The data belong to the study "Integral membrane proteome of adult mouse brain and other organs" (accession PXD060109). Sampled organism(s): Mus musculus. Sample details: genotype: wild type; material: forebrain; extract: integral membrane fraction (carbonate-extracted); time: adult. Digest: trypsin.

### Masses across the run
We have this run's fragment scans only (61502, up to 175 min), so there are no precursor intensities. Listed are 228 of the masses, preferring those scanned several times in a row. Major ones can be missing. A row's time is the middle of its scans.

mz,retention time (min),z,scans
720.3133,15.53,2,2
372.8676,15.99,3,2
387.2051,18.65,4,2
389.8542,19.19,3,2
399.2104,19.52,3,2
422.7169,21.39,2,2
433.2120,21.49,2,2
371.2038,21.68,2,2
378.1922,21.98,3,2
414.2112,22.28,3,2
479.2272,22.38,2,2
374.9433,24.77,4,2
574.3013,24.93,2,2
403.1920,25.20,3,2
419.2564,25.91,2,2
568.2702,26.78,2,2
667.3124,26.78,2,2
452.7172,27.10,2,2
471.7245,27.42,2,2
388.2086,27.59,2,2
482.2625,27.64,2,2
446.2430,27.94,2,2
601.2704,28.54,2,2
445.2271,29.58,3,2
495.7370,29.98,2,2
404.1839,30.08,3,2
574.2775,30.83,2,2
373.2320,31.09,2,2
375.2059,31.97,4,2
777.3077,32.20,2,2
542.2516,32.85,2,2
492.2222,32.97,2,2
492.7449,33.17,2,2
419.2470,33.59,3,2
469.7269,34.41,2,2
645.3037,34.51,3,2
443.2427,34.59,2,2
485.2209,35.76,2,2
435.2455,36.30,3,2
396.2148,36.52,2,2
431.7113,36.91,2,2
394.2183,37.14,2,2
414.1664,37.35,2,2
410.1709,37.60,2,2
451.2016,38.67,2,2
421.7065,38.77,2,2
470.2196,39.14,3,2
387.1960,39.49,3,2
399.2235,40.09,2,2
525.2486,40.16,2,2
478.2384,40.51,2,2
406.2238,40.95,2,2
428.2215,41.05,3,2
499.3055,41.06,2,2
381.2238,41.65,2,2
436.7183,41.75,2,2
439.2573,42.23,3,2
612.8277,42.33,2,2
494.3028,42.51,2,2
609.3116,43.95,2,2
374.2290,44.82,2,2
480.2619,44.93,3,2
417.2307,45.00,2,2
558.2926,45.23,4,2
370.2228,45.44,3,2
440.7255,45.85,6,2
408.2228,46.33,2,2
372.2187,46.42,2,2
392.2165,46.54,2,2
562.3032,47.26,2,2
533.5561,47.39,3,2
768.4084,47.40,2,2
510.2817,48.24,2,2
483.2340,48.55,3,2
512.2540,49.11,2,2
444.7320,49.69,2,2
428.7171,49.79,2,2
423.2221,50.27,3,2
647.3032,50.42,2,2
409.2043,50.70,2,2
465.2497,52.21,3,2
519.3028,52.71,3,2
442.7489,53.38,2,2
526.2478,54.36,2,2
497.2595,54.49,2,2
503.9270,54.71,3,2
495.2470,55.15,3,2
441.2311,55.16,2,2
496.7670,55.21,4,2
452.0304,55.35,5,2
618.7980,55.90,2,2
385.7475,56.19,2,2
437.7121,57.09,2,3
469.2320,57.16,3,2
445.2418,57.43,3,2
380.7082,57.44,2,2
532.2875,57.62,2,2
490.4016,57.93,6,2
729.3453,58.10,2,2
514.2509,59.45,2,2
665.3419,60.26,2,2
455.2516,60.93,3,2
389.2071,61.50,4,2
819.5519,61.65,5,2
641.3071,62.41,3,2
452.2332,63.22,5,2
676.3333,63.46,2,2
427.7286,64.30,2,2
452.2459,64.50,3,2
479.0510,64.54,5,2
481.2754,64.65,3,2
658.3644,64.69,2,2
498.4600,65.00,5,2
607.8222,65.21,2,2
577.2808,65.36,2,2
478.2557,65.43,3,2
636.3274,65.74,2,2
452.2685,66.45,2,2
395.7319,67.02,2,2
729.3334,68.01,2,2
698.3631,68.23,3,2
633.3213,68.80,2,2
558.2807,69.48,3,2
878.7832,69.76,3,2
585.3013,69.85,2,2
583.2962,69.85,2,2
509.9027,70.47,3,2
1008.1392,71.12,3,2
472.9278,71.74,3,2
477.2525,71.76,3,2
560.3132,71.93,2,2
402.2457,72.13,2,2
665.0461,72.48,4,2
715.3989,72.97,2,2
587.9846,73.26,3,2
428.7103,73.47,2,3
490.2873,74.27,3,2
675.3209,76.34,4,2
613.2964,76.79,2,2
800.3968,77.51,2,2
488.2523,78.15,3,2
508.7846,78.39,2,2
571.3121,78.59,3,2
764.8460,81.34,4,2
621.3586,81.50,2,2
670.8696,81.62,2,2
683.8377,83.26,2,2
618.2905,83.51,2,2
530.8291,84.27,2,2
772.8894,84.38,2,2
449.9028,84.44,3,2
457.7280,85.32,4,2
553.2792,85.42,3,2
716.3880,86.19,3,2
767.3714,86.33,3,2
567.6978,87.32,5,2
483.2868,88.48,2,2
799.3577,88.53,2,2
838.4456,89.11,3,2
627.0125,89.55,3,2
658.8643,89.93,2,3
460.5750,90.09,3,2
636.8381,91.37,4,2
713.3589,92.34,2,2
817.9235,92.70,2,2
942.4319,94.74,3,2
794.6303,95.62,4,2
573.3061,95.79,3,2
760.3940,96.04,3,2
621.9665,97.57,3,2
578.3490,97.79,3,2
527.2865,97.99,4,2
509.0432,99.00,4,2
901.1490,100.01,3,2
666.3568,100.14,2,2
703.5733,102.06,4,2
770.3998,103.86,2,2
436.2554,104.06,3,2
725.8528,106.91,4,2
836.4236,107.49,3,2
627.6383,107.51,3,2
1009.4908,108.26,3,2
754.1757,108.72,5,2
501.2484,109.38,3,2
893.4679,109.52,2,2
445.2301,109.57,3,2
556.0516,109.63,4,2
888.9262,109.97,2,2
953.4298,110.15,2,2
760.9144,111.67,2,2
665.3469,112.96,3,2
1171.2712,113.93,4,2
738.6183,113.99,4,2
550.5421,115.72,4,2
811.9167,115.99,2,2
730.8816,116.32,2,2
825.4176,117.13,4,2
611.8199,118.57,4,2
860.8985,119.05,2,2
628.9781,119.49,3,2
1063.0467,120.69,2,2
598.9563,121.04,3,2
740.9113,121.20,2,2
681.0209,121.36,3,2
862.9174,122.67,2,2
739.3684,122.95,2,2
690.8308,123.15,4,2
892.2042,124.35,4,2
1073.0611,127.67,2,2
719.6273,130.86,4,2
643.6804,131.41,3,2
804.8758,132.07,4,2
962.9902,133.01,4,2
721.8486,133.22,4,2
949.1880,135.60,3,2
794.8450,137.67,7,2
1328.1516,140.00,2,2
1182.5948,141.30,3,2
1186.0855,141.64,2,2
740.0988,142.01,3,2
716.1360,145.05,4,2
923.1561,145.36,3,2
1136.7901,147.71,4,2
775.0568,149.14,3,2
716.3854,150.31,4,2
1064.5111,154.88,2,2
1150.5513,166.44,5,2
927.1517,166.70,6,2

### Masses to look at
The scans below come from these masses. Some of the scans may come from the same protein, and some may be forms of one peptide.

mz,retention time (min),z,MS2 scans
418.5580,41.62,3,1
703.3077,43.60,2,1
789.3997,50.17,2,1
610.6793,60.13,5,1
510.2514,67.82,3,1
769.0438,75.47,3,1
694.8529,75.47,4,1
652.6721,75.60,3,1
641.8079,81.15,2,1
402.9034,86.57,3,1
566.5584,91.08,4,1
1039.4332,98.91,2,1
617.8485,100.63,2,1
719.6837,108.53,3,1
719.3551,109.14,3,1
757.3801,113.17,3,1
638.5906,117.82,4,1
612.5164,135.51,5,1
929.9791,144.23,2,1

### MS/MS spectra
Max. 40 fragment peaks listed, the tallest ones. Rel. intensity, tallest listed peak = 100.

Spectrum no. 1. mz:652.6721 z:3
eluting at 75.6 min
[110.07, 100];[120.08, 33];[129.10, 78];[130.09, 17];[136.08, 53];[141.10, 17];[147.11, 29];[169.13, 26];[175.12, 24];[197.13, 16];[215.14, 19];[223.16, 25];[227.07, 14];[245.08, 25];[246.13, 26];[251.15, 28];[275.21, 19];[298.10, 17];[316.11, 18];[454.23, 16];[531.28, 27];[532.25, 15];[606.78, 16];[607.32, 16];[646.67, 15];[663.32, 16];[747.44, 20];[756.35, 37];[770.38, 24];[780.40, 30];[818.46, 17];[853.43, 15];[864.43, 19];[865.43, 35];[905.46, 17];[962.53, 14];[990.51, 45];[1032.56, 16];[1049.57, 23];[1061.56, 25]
Rank 1: HLNLEYHSSMIADAVKK
Estimated confidence: 0.99
Alternative assignments: none in contention
Protein: Isocitrate dehydrogenase [NAD] subunit, mitochondrial (Idh3b, Q91VA7)
What each peak is: 147.11 [y1]; 275.21 [y2]; 962.53 [y9]; 1049.57 [y10]; 531.28 [y14+++]; 853.43 [y15++]; 251.15 [b2]; 607.32 [b5]; 770.38 [b6]; 454.23 [b7++]; 606.78 [b10++]; 663.32 [b11++]; 756.35 [b13++]; 129.10 [y1-H2O]; 130.09 [y1-NH3]; 532.25 [b9-H2O++]; 223.16 [a2]; 646.67 [p-H2O+++]; 110.07 [imm. H]; 136.08 [imm. Y]

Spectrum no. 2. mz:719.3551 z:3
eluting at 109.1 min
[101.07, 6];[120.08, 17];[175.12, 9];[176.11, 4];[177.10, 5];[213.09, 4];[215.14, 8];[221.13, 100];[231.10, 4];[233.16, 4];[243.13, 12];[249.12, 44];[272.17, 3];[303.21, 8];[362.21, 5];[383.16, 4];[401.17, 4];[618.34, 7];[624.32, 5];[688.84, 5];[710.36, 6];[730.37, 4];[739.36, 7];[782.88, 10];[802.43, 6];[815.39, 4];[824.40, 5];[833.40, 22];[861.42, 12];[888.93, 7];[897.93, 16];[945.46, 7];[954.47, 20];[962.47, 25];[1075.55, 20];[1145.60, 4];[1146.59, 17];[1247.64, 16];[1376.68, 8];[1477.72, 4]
Rank 1: TFLETSTETALTNEWEKR
Estimated confidence: 0.99
Alternative assignments: none in contention
Protein: Band 4.1-like protein 3 (Epb41l3, Q9WV92)
What each peak is: 175.12 [y1]; 303.21 [y2]; 618.34 [y4]; 861.42 [y6]; 962.47 [y7]; 1075.55 [y8]; 1146.59 [y9]; 1247.64 [y10]; 624.32 [y10++]; 1376.68 [y11]; 688.84 [y11++]; 1477.72 [y12]; 739.36 [y12++]; 782.88 [y13++]; 833.40 [y14++]; 897.93 [y15++]; 954.47 [y16++]; 249.12 [b2]; 362.21 [b3]; 730.37 [y12-H2O++]; 824.40 [y14-H2O++]; 888.93 [y15-H2O++]; 945.46 [y16-H2O++]; 221.13 [a2]; 213.09 [ET-H2O internal]; 215.14 [LT internal]; 231.10 [ET internal]; 243.13 [LE internal]; 120.08 [imm. F]

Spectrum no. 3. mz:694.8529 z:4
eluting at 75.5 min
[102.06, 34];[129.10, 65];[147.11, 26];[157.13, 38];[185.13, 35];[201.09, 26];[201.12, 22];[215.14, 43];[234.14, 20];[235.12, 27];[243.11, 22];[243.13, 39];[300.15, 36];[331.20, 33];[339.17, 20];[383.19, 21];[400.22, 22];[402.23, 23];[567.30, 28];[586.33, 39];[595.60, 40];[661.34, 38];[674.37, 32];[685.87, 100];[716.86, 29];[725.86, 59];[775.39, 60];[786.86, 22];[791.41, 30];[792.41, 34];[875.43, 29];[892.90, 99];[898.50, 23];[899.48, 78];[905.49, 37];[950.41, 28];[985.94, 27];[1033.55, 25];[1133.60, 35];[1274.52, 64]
Rank 1: LETKTEPVEAEVESTPHPQPLSTEK
Estimated confidence: 0.90
Alternative assignments: none in contention
Protein: Band 4.1-like protein 3 (Epb41l3, Q9WV92)
What each peak is: 147.11 [y1]; 674.37 [y6]; 899.48 [y8]; 1133.60 [y10]; 567.30 [y10++]; 661.34 [y12++]; 725.86 [y13++]; 775.39 [y14++]; 875.43 [y16++]; 243.13 [b2]; 400.22 [b7++]; 898.50 [b8]; 129.10 [y1-H2O]; 716.86 [y13-H2O++]; 215.14 [a2]; 102.06 [imm. E]
Probably mixed in: IADPDAVKPDDWDEDAPSK, 3+, precursor 695.32. Ions: 185.13 [b2]; 234.14 [y2]; 300.15 [b3]; 331.20 [y3]; 402.23 [y4]; 1274.52 [y11]

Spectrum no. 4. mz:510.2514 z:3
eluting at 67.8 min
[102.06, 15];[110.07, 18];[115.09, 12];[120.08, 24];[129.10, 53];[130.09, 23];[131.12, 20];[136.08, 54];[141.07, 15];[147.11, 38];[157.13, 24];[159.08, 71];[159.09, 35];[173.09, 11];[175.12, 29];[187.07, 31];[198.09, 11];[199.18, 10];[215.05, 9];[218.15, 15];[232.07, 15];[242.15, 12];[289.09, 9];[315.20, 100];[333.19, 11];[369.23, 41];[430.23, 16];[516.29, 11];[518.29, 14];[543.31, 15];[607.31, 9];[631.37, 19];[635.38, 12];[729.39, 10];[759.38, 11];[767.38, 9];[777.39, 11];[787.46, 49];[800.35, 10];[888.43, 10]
Rank 1: DAENQKNWLDPAK
Estimated confidence: 0.99
Alternative assignments: none in contention
Protein: Band 4.1-like protein 3 (Epb41l3, Q9WV92)
What each peak is: 147.11 [y1]; 218.15 [y2]; 315.20 [y3]; 430.23 [y4]; 543.31 [y5]; 729.39 [y6]; 607.31 [y10++]; 187.07 [b2]; 800.35 [b7]; 129.10 [y1-H2O]; 130.09 [y1-NH3]; 159.08 [a2]; 102.06 [imm. E]; 159.09 [imm. W]

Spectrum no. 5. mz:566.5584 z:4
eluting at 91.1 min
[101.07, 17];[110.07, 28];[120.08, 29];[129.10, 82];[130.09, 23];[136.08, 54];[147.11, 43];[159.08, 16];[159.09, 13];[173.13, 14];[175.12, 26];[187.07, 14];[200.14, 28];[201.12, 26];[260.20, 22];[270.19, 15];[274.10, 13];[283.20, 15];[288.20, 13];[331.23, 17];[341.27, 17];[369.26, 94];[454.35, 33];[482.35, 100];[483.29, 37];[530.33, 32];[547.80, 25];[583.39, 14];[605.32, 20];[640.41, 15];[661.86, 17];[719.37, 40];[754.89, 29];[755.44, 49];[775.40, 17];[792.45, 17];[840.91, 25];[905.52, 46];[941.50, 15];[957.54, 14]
Rank 1: RIVITGDADIDHDQALAQAIK
Estimated confidence: 0.99
Alternative assignments: none in contention
Protein: Band 4.1-like protein 3 (Epb41l3, Q9WV92)
What each peak is: 147.11 [y1]; 260.20 [y2]; 331.23 [y3]; 530.33 [y5]; 957.54 [y9]; 547.80 [y10++]; 605.32 [y11++]; 661.86 [y12++]; 719.37 [y13++]; 754.89 [y14++]; 840.91 [y16++]; 270.19 [b2]; 369.26 [b3]; 482.35 [b4]; 583.39 [b5]; 640.41 [b6]; 755.44 [b7]; 941.50 [b9]; 129.10 [y1-H2O]; 130.09 [y1-NH3]; 283.20 [b5-H2O++]; 341.27 [a3]; 454.35 [a4]; 159.08 [TG internal]; 187.07 [DA internal]; 274.10 [TGD internal]; 101.07 [imm. Q]; 110.07 [imm. H]

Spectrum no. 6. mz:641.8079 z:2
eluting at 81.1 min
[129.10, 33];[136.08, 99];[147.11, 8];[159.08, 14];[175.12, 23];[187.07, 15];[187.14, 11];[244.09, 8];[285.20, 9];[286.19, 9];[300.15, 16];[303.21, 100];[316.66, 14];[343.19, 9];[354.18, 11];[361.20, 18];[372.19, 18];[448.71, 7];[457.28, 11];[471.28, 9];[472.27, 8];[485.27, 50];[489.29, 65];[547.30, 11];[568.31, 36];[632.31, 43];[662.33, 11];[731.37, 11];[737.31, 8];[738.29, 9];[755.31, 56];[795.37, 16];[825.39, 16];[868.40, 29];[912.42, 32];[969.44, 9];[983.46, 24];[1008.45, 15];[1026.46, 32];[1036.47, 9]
Rank 1: GELASYDMQLR
Estimated confidence: 0.99
Alternative assignments: none in contention
Protein: Isocitrate dehydrogenase [NAD] subunit, mitochondrial (Idh3b, Q91VA7)
What each peak is: 175.12 [y1]; 547.30 [y4]; 662.33 [y5]; 825.39 [y6]; 912.42 [y7]; 983.46 [y8]; 187.07 [b2]; 300.15 [b3]; 159.08 [a2]; 136.08 [imm. Y]

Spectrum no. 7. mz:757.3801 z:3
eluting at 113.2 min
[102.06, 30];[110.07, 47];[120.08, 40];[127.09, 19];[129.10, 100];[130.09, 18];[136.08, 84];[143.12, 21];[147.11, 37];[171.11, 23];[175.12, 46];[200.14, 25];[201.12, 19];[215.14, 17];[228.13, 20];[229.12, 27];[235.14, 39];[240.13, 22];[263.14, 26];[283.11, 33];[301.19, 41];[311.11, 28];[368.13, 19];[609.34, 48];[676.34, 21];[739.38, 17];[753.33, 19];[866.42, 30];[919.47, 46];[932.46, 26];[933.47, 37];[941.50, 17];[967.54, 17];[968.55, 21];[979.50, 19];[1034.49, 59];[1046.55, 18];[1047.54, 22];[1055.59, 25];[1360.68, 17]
Rank 1: VC[Carbamidomethyl]EHLNLLEKDYFGLTYR
Estimated confidence: 0.90
Alternative assignments: none in contention
Protein: Band 4.1-like protein 3 (Epb41l3, Q9WV92)
What each peak is: 175.12 [y1]; 609.34 [y5]; 919.47 [y7]; 1034.49 [y8]; 941.50 [y15++]; 753.33 [b6]; 866.42 [b7]; 979.50 [b8]; 676.34 [b11++]; 739.38 [y6-NH3]; 102.06 [imm. E]; 110.07 [imm. H]; 120.08 [imm. F]; 136.08 [imm. Y]

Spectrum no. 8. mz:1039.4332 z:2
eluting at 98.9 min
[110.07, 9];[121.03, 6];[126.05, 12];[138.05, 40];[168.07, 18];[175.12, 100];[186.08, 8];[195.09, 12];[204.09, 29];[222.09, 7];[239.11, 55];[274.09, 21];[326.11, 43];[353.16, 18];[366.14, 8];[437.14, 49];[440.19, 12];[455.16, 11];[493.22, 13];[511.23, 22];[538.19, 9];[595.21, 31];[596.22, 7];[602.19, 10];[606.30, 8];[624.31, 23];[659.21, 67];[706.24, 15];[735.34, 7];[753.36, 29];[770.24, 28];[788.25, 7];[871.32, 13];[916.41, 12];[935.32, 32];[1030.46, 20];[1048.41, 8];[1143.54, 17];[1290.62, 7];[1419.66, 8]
Rank 1: THNSALEYNIFEGM[Oxidation]EC[Trioxidation]R
Estimated confidence: 0.90
Alternative assignments: none in contention
Protein: Dihydropyrimidinase-related protein 2 (Dpysl2, O08553)
What each peak is: 175.12 [y1]; 326.11 [y2]; 455.16 [y3]; 602.19 [y4]; 659.21 [y5]; 788.25 [y6]; 935.32 [y7]; 1048.41 [y8]; 239.11 [b2]; 353.16 [b3]; 440.19 [b4]; 511.23 [b5]; 624.31 [b6]; 753.36 [b7]; 916.41 [b8]; 1030.46 [b9]; 1143.54 [b10]; 1290.62 [b11]; 1419.66 [b12]; 437.14 [y3-H2O]; 538.19 [y4-CH4SO]; 595.21 [y5-CH4SO]; 770.24 [y6-H2O]; 493.22 [b5-H2O]; 606.30 [b6-H2O]; 735.34 [b7-H2O]; 110.07 [imm. H]

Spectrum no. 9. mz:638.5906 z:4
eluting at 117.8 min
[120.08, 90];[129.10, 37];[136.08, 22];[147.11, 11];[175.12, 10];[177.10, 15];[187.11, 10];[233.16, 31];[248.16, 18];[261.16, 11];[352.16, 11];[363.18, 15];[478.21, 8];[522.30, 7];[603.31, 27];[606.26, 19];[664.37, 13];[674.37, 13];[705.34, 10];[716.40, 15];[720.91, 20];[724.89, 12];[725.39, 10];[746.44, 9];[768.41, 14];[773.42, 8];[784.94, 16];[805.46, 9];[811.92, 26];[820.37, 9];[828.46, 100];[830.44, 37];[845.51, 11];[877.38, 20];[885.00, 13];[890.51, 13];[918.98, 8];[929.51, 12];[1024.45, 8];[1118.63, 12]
Rank 1: KPTEFIGGVSSTTQSWVQKLETK
Estimated confidence: 0.99
Alternative assignments: none in contention
Protein: Band 4.1-like protein 3 (Epb41l3, Q9WV92)
What each peak is: 147.11 [y1]; 248.16 [y2]; 746.44 [y6]; 845.51 [y7]; 1118.63 [y9]; 674.37 [y11++]; 724.89 [y12++]; 768.41 [y13++]; 811.92 [y14++]; 603.31 [b5]; 716.40 [b6]; 773.42 [b7]; 830.44 [b8]; 929.51 [b9]; 129.10 [y1-H2O]; 187.11 [VS internal]; 233.16 [FI-CO internal]; 261.16 [FI internal]; 120.08 [imm. F]

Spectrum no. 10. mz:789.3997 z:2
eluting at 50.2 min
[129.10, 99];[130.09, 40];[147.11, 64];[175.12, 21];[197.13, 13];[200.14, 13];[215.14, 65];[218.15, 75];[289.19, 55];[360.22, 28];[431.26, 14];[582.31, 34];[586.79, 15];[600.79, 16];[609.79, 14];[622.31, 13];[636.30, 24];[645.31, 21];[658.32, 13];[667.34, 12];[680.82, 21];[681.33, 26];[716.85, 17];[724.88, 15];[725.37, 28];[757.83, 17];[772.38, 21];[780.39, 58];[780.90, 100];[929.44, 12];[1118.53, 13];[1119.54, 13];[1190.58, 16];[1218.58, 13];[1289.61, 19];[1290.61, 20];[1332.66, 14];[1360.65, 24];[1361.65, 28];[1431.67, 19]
Rank 1: EIGDKDRDFAAAAAK
Estimated confidence: 0.99
Alternative assignments: none in contention
Protein: Band 4.1-like protein 3 (Epb41l3, Q9WV92)
What each peak is: 147.11 [y1]; 218.15 [y2]; 289.19 [y3]; 360.22 [y4]; 431.26 [y5]; 582.31 [y11++]; 724.88 [y14++]; 929.44 [b8]; 1218.58 [b11]; 609.79 [b11++]; 1289.61 [b12]; 645.31 [b12++]; 1360.65 [b13]; 680.82 [b13++]; 1431.67 [b14]; 129.10 [y1-H2O]; 130.09 [y1-NH3]; 200.14 [y2-H2O]; 600.79 [b11-H2O++]; 636.30 [b12-H2O++]; 215.14 [a2]; 1190.58 [a11]; 1332.66 [a13]; 780.39 [p-H2O++]; 780.90 [p-NH3++]; 681.33 [b13++ 13C]; 1290.61 [b12 13C]; 1361.65 [b13 13C]

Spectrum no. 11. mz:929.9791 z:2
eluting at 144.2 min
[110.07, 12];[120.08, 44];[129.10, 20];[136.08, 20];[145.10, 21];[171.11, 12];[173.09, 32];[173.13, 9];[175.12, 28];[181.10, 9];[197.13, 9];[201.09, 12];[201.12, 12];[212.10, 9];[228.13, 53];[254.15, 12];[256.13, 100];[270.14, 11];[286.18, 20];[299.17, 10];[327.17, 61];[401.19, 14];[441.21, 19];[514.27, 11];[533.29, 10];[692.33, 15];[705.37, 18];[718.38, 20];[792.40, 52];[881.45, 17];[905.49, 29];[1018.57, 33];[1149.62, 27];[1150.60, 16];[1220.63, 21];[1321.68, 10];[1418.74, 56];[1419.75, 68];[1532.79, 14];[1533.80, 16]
Rank 1: [Formyl]-NIANPTAMLLSATNMLR
Estimated confidence: 0.90
Alternative assignments: none in contention
Protein: Isocitrate dehydrogenase [NAD] subunit, mitochondrial (Idh3b, Q91VA7)
What each peak is: 175.12 [y1]; 533.29 [y4]; 705.37 [y6]; 792.40 [y7]; 905.49 [y8]; 1018.57 [y9]; 1149.62 [y10]; 1220.63 [y11]; 1321.68 [y12]; 1418.74 [y13]; 1532.79 [y14]; 256.13 [b2]; 327.17 [b3]; 441.21 [b4]; 692.33 [b7-H2O]; 228.13 [a2]; 299.17 [a3]; 145.10 [TA-CO internal]; 173.09 [TA internal]; 173.13 [LS-CO internal]; 201.12 [LS internal]; 212.10 [NP internal]; 270.14 [PTA internal]; 401.19 [PTAM internal]; 514.27 [PTAML internal]; 1419.75 [y13 13C]; 1533.80 [y14 13C]

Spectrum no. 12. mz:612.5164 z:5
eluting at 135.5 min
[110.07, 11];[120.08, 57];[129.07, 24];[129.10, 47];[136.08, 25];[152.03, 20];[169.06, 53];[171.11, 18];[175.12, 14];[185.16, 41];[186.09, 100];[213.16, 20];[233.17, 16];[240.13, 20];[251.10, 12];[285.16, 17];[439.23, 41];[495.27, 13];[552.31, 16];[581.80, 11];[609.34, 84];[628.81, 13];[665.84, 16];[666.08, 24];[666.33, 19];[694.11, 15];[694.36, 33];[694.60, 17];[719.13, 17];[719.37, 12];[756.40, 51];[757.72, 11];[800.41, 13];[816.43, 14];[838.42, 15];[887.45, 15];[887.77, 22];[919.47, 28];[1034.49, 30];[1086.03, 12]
Rank 1: GQVLFDKVC[Carbamidomethyl]EHLNLLEKDYFGLTYR as its M+1 isotope
Estimated confidence: 0.99
Alternative assignments: none in contention
Protein: Band 4.1-like protein 3 (Epb41l3, Q9WV92)
What each peak is: 175.12 [y1]; 439.23 [y3]; 552.31 [y4]; 609.34 [y5]; 756.40 [y6]; 919.47 [y7]; 1034.49 [y8]; 581.80 [y9++]; 816.43 [y13++]; 1086.03 [y17++]; 838.42 [y20+++]; 186.09 [b2]; 285.16 [b3]; 169.06 [b2-NH3]; 171.11 [GL internal]; 185.16 [VL-CO internal]; 213.16 [VL internal]; 110.07 [imm. H]; 120.08 [imm. F]; 136.08 [imm. Y]

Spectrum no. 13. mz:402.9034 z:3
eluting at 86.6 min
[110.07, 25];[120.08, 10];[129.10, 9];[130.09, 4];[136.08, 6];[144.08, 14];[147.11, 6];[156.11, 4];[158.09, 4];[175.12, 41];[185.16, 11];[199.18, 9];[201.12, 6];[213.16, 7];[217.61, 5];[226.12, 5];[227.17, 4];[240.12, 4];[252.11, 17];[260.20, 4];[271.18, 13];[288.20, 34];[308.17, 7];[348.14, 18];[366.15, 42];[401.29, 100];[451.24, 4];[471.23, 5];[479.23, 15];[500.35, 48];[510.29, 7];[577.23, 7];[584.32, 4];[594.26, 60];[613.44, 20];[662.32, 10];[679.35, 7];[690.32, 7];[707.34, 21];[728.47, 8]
Rank 1: HNNLDLVIIR
Estimated confidence: 0.99
Alternative assignments: none in contention
Protein: Isocitrate dehydrogenase [NAD] subunit, mitochondrial (Idh3b, Q91VA7)
What each peak is: 175.12 [y1]; 288.20 [y2]; 401.29 [y3]; 500.35 [y4]; 613.44 [y5]; 728.47 [y6]; 252.11 [b2]; 366.15 [b3]; 479.23 [b4]; 240.12 [b4++]; 594.26 [b5]; 707.34 [b6]; 158.09 [y1-NH3]; 271.18 [y2-NH3]; 348.14 [b3-H2O]; 577.23 [b5-NH3]; 690.32 [b6-NH3]; 451.24 [a4]; 679.35 [a6]; 185.16 [LV-CO internal]; 199.18 [II-CO internal]; 213.16 [LV internal]; 227.17 [II internal]; 110.07 [imm. H]

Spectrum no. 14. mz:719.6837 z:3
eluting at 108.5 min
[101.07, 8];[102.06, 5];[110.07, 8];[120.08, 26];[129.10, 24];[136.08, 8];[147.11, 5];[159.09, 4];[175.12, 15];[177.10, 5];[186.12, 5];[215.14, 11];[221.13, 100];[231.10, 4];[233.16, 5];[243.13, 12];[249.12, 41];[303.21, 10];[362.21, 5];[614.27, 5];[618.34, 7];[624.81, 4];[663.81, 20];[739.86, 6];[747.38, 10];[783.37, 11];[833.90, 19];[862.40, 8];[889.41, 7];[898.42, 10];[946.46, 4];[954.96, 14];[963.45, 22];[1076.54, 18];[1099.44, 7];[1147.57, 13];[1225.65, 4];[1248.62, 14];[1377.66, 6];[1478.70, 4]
Compared with scan 2, the neutral mass is about 0.99 Da heavier. The peaks in common include that scan's b2, b3, y1, y2 and y4. Shifted by that mass: scan 2's y6 to 862.40, y7 to 963.45, y8 to 1076.54, y9 to 1147.57, y10 to 1248.62.
Rank 1: TFLETSTETALTN[Deamidated]EWEKR
Estimated confidence: 0.99
Alternative assignments: none in contention
Protein: Band 4.1-like protein 3 (Epb41l3, Q9WV92)
What each peak is: 175.12 [y1]; 303.21 [y2]; 618.34 [y4]; 747.38 [y5]; 862.40 [y6]; 963.45 [y7]; 1076.54 [y8]; 1147.57 [y9]; 1248.62 [y10]; 624.81 [y10++]; 1377.66 [y11]; 1478.70 [y12]; 739.86 [y12++]; 783.37 [y13++]; 833.90 [y14++]; 898.42 [y15++]; 954.96 [y16++]; 249.12 [b2]; 362.21 [b3]; 889.41 [y15-H2O++]; 946.46 [y16-NH3++]; 221.13 [a2]; 215.14 [LT internal]; 231.10 [ET internal]; 243.13 [LE internal]; 102.06 [imm. E]; 120.08 [imm. F]; 159.09 [imm. W]

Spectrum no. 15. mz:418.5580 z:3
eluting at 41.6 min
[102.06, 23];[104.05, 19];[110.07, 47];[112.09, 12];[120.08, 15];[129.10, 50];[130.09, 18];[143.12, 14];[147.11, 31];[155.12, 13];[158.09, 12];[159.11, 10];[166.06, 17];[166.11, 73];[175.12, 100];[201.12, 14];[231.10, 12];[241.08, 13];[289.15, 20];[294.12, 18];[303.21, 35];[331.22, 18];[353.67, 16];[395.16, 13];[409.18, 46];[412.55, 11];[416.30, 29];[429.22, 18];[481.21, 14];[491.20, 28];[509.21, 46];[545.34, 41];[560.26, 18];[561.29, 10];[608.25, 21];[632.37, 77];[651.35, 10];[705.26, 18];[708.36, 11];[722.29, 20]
Rank 1: [Formyl]-HQTNISELKR
Estimated confidence: 0.90
Alternative assignments: none in contention
Protein: Band 4.1-like protein 3 (Epb41l3, Q9WV92)
What each peak is: 175.12 [y1]; 303.21 [y2]; 416.30 [y3]; 545.34 [y4]; 632.37 [y5]; 166.06 [b1]; 294.12 [b2]; 395.16 [b3]; 509.21 [b4]; 158.09 [y1-NH3]; 491.20 [b4-H2O]; 481.21 [a4]; 412.55 [p-H2O+++]; 201.12 [IS internal]; 102.06 [imm. E]; 110.07 [imm. H]; 112.09 [imm. R-NH3]

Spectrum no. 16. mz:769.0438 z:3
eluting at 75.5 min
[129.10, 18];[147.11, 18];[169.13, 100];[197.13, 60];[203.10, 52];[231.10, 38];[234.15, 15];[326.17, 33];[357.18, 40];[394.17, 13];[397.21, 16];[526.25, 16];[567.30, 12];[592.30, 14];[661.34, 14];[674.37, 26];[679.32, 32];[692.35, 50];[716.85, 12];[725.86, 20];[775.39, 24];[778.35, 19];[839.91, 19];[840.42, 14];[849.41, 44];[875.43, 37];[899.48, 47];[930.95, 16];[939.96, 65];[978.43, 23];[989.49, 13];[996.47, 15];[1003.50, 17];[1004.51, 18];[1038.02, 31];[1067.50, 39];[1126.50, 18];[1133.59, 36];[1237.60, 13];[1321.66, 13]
Against scan 3, this peptide measures about 471.27 Da lighter. Recurring here: scan 3's y6, y8, y10, y10++, y12++, y13++, y14++ and y16++.
Rank 1: TEPVEAEVESTPHPQPLSTEK
Estimated confidence: 0.99
Alternative assignments: none in contention
Protein: Band 4.1-like protein 3 (Epb41l3, Q9WV92)
What each peak is: 147.11 [y1]; 674.37 [y6]; 899.48 [y8]; 1133.59 [y10]; 567.30 [y10++]; 1321.66 [y12]; 661.34 [y12++]; 725.86 [y13++]; 775.39 [y14++]; 839.91 [y15++]; 875.43 [y16++]; 939.96 [y17++]; 989.49 [y18++]; 1038.02 [y19++]; 692.35 [y19+++]; 231.10 [b2]; 129.10 [y1-H2O]; 716.85 [y13-H2O++]; 930.95 [y17-H2O++]; 203.10 [a2]; 169.13 [PV-CO internal]; 197.13 [PV internal]; 326.17 [EPV internal]; 397.21 [PVEA internal]; 526.25 [PVEAE internal]
Probably mixed in: ADIGIAM[Oxidation]GISGSDVSK, 2+, precursor 768.88. Ions: 234.15 [y2]; 357.18 [b4]; 592.30 [y6]; 679.32 [y7]; 996.47 [y10]; 1067.50 [y11]; 1237.60 [y13]

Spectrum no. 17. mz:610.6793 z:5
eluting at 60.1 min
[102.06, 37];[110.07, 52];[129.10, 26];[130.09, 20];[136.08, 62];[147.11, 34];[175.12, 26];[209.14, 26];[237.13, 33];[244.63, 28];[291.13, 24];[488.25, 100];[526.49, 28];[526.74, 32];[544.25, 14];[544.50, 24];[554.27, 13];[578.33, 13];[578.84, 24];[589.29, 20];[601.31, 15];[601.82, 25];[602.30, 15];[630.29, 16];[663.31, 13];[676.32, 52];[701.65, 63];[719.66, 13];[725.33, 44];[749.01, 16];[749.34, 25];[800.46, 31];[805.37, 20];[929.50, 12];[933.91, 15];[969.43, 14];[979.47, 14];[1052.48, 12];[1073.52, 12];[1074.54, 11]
Rank 1: HVMSVHASGDASHTARDEVDAAESTPTDR
Estimated confidence: 0.90
Alternative assignments: none in contention
Protein: Band 4.1-like protein 3 (Epb41l3, Q9WV92)
What each peak is: 175.12 [y1]; 488.25 [y4]; 244.63 [y4++]; 589.29 [y5]; 676.32 [y6]; 805.37 [y7]; 237.13 [b2]; 554.27 [b5]; 630.29 [b18+++]; 663.31 [b19+++]; 701.65 [b20+++]; 725.33 [b21+++]; 749.01 [b22+++]; 209.14 [a2]; 102.06 [imm. E]; 110.07 [imm. H]; 749.34 [b22+++ 13C]

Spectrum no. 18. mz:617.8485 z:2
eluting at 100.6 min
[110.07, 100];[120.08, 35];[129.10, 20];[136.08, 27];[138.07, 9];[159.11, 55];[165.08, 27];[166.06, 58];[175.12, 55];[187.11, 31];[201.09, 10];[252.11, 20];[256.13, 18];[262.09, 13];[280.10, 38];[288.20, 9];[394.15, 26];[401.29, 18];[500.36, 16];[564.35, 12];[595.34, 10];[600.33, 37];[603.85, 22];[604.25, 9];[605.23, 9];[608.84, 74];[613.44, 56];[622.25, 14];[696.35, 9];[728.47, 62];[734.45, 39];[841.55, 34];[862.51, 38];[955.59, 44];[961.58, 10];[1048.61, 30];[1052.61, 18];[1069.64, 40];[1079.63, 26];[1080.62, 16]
Against scan 13, the neutral mass is about 27.99 Da heavier. Shared peaks include that scan's y1, y2, y3, y4, y5 and y6. Shifted by that mass: that scan's b2 to 280.10, b3 to 394.15, b5 to 622.25.
Rank 1: [Formyl]-HNNLDLVIIR
Estimated confidence: 0.90
Alternative assignments: none in contention
Protein: Isocitrate dehydrogenase [NAD] subunit, mitochondrial (Idh3b, Q91VA7)
What each peak is: 175.12 [y1]; 288.20 [y2]; 401.29 [y3]; 500.36 [y4]; 613.44 [y5]; 728.47 [y6]; 841.55 [y7]; 955.59 [y8]; 1069.64 [y9]; 166.06 [b1]; 280.10 [b2]; 394.15 [b3]; 622.25 [b5]; 1052.61 [y9-NH3]; 262.09 [b2-H2O]; 604.25 [b5-H2O]; 605.23 [b5-NH3]; 138.07 [a1]; 252.11 [a2]; 608.84 [p-H2O++]; 110.07 [imm. H]

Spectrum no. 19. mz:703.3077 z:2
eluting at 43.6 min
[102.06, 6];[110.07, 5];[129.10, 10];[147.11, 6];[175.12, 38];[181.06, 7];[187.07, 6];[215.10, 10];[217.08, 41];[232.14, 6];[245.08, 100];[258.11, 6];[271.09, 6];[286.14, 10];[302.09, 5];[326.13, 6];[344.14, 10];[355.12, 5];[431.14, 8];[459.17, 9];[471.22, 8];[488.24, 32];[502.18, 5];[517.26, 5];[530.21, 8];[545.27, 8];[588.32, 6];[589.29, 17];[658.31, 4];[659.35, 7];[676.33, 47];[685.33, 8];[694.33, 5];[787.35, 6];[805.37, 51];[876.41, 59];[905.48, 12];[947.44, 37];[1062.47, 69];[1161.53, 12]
Against scan 17, the neutral mass is about 1643.76 Da lighter. The peaks in common include that scan's y1, y4, y5, y6 and y7.
Rank 1: DEVDAAESTPTDR
Estimated confidence: 0.99
Alternative assignments: none in contention
Protein: Band 4.1-like protein 3 (Epb41l3, Q9WV92)
What each peak is: 175.12 [y1]; 488.24 [y4]; 589.29 [y5]; 676.33 [y6]; 805.37 [y7]; 876.41 [y8]; 947.44 [y9]; 1062.47 [y10]; 1161.53 [y11]; 245.08 [b2]; 344.14 [b3]; 459.17 [b4]; 530.21 [b5]; 471.22 [y4-NH3]; 787.35 [y7-H2O]; 326.13 [b3-H2O]; 217.08 [a2]; 187.07 [DA internal]; 215.10 [VD internal]; 258.11 [DAA internal]; 286.14 [VDA internal]; 102.06 [imm. E]

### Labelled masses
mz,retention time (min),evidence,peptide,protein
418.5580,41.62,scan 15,[Formyl]-HQTNISELKR,Epb41l3
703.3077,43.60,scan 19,DEVDAAESTPTDR,Epb41l3
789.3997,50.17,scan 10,EIGDKDRDFAAAAAK,Epb41l3
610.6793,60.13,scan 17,HVMSVHASGDASHTARDEVDAAESTPTDR,Epb41l3
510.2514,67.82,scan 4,DAENQKNWLDPAK,Epb41l3
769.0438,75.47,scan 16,TEPVEAEVESTPHPQPLSTEK,Epb41l3
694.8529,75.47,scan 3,LETKTEPVEAEVESTPHPQPLSTEK,Epb41l3
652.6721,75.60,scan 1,HLNLEYHSSMIADAVKK,Idh3b
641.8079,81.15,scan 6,GELASYDMQLR,Idh3b
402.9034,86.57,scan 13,HNNLDLVIIR,Idh3b
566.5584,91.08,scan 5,RIVITGDADIDHDQALAQAIK,Epb41l3
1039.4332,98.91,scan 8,THNSALEYNIFEGM[Oxidation]EC[Trioxidation]R,Dpysl2
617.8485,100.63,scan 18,[Formyl]-HNNLDLVIIR,Idh3b
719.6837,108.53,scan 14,TFLETSTETALTN[Deamidated]EWEKR,Epb41l3
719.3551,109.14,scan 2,TFLETSTETALTNEWEKR,Epb41l3
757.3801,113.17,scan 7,VC[Carbamidomethyl]EHLNLLEKDYFGLTYR,Epb41l3
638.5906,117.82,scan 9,KPTEFIGGVSSTTQSWVQKLETK,Epb41l3
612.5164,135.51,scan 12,GQVLFDKVC[Carbamidomethyl]EHLNLLEKDYFGLTYR as its M+1 isotope,Epb41l3
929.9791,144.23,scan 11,[Formyl]-NIANPTAMLLSATNMLR,Idh3b

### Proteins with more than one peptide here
- Scans 1, 6, 11, 13 and 18: 4 peptides of Isocitrate dehydrogenase [NAD] subunit, mitochondrial (Idh3b, Q91VA7). These scans cover residues 122-132, 154-163 and 317-350 of its 384 residues.
- Scans 2, 3, 4, 5, 7, 9, 10, 12, 14, 15, 16, 17 and 19: 12 peptides of Band 4.1-like protein 3 (Epb41l3, Q9WV92). These scans cover residues 69-83, 140-177, 570-597, 646-689, 701-729 and 880-900 of its 929 residues.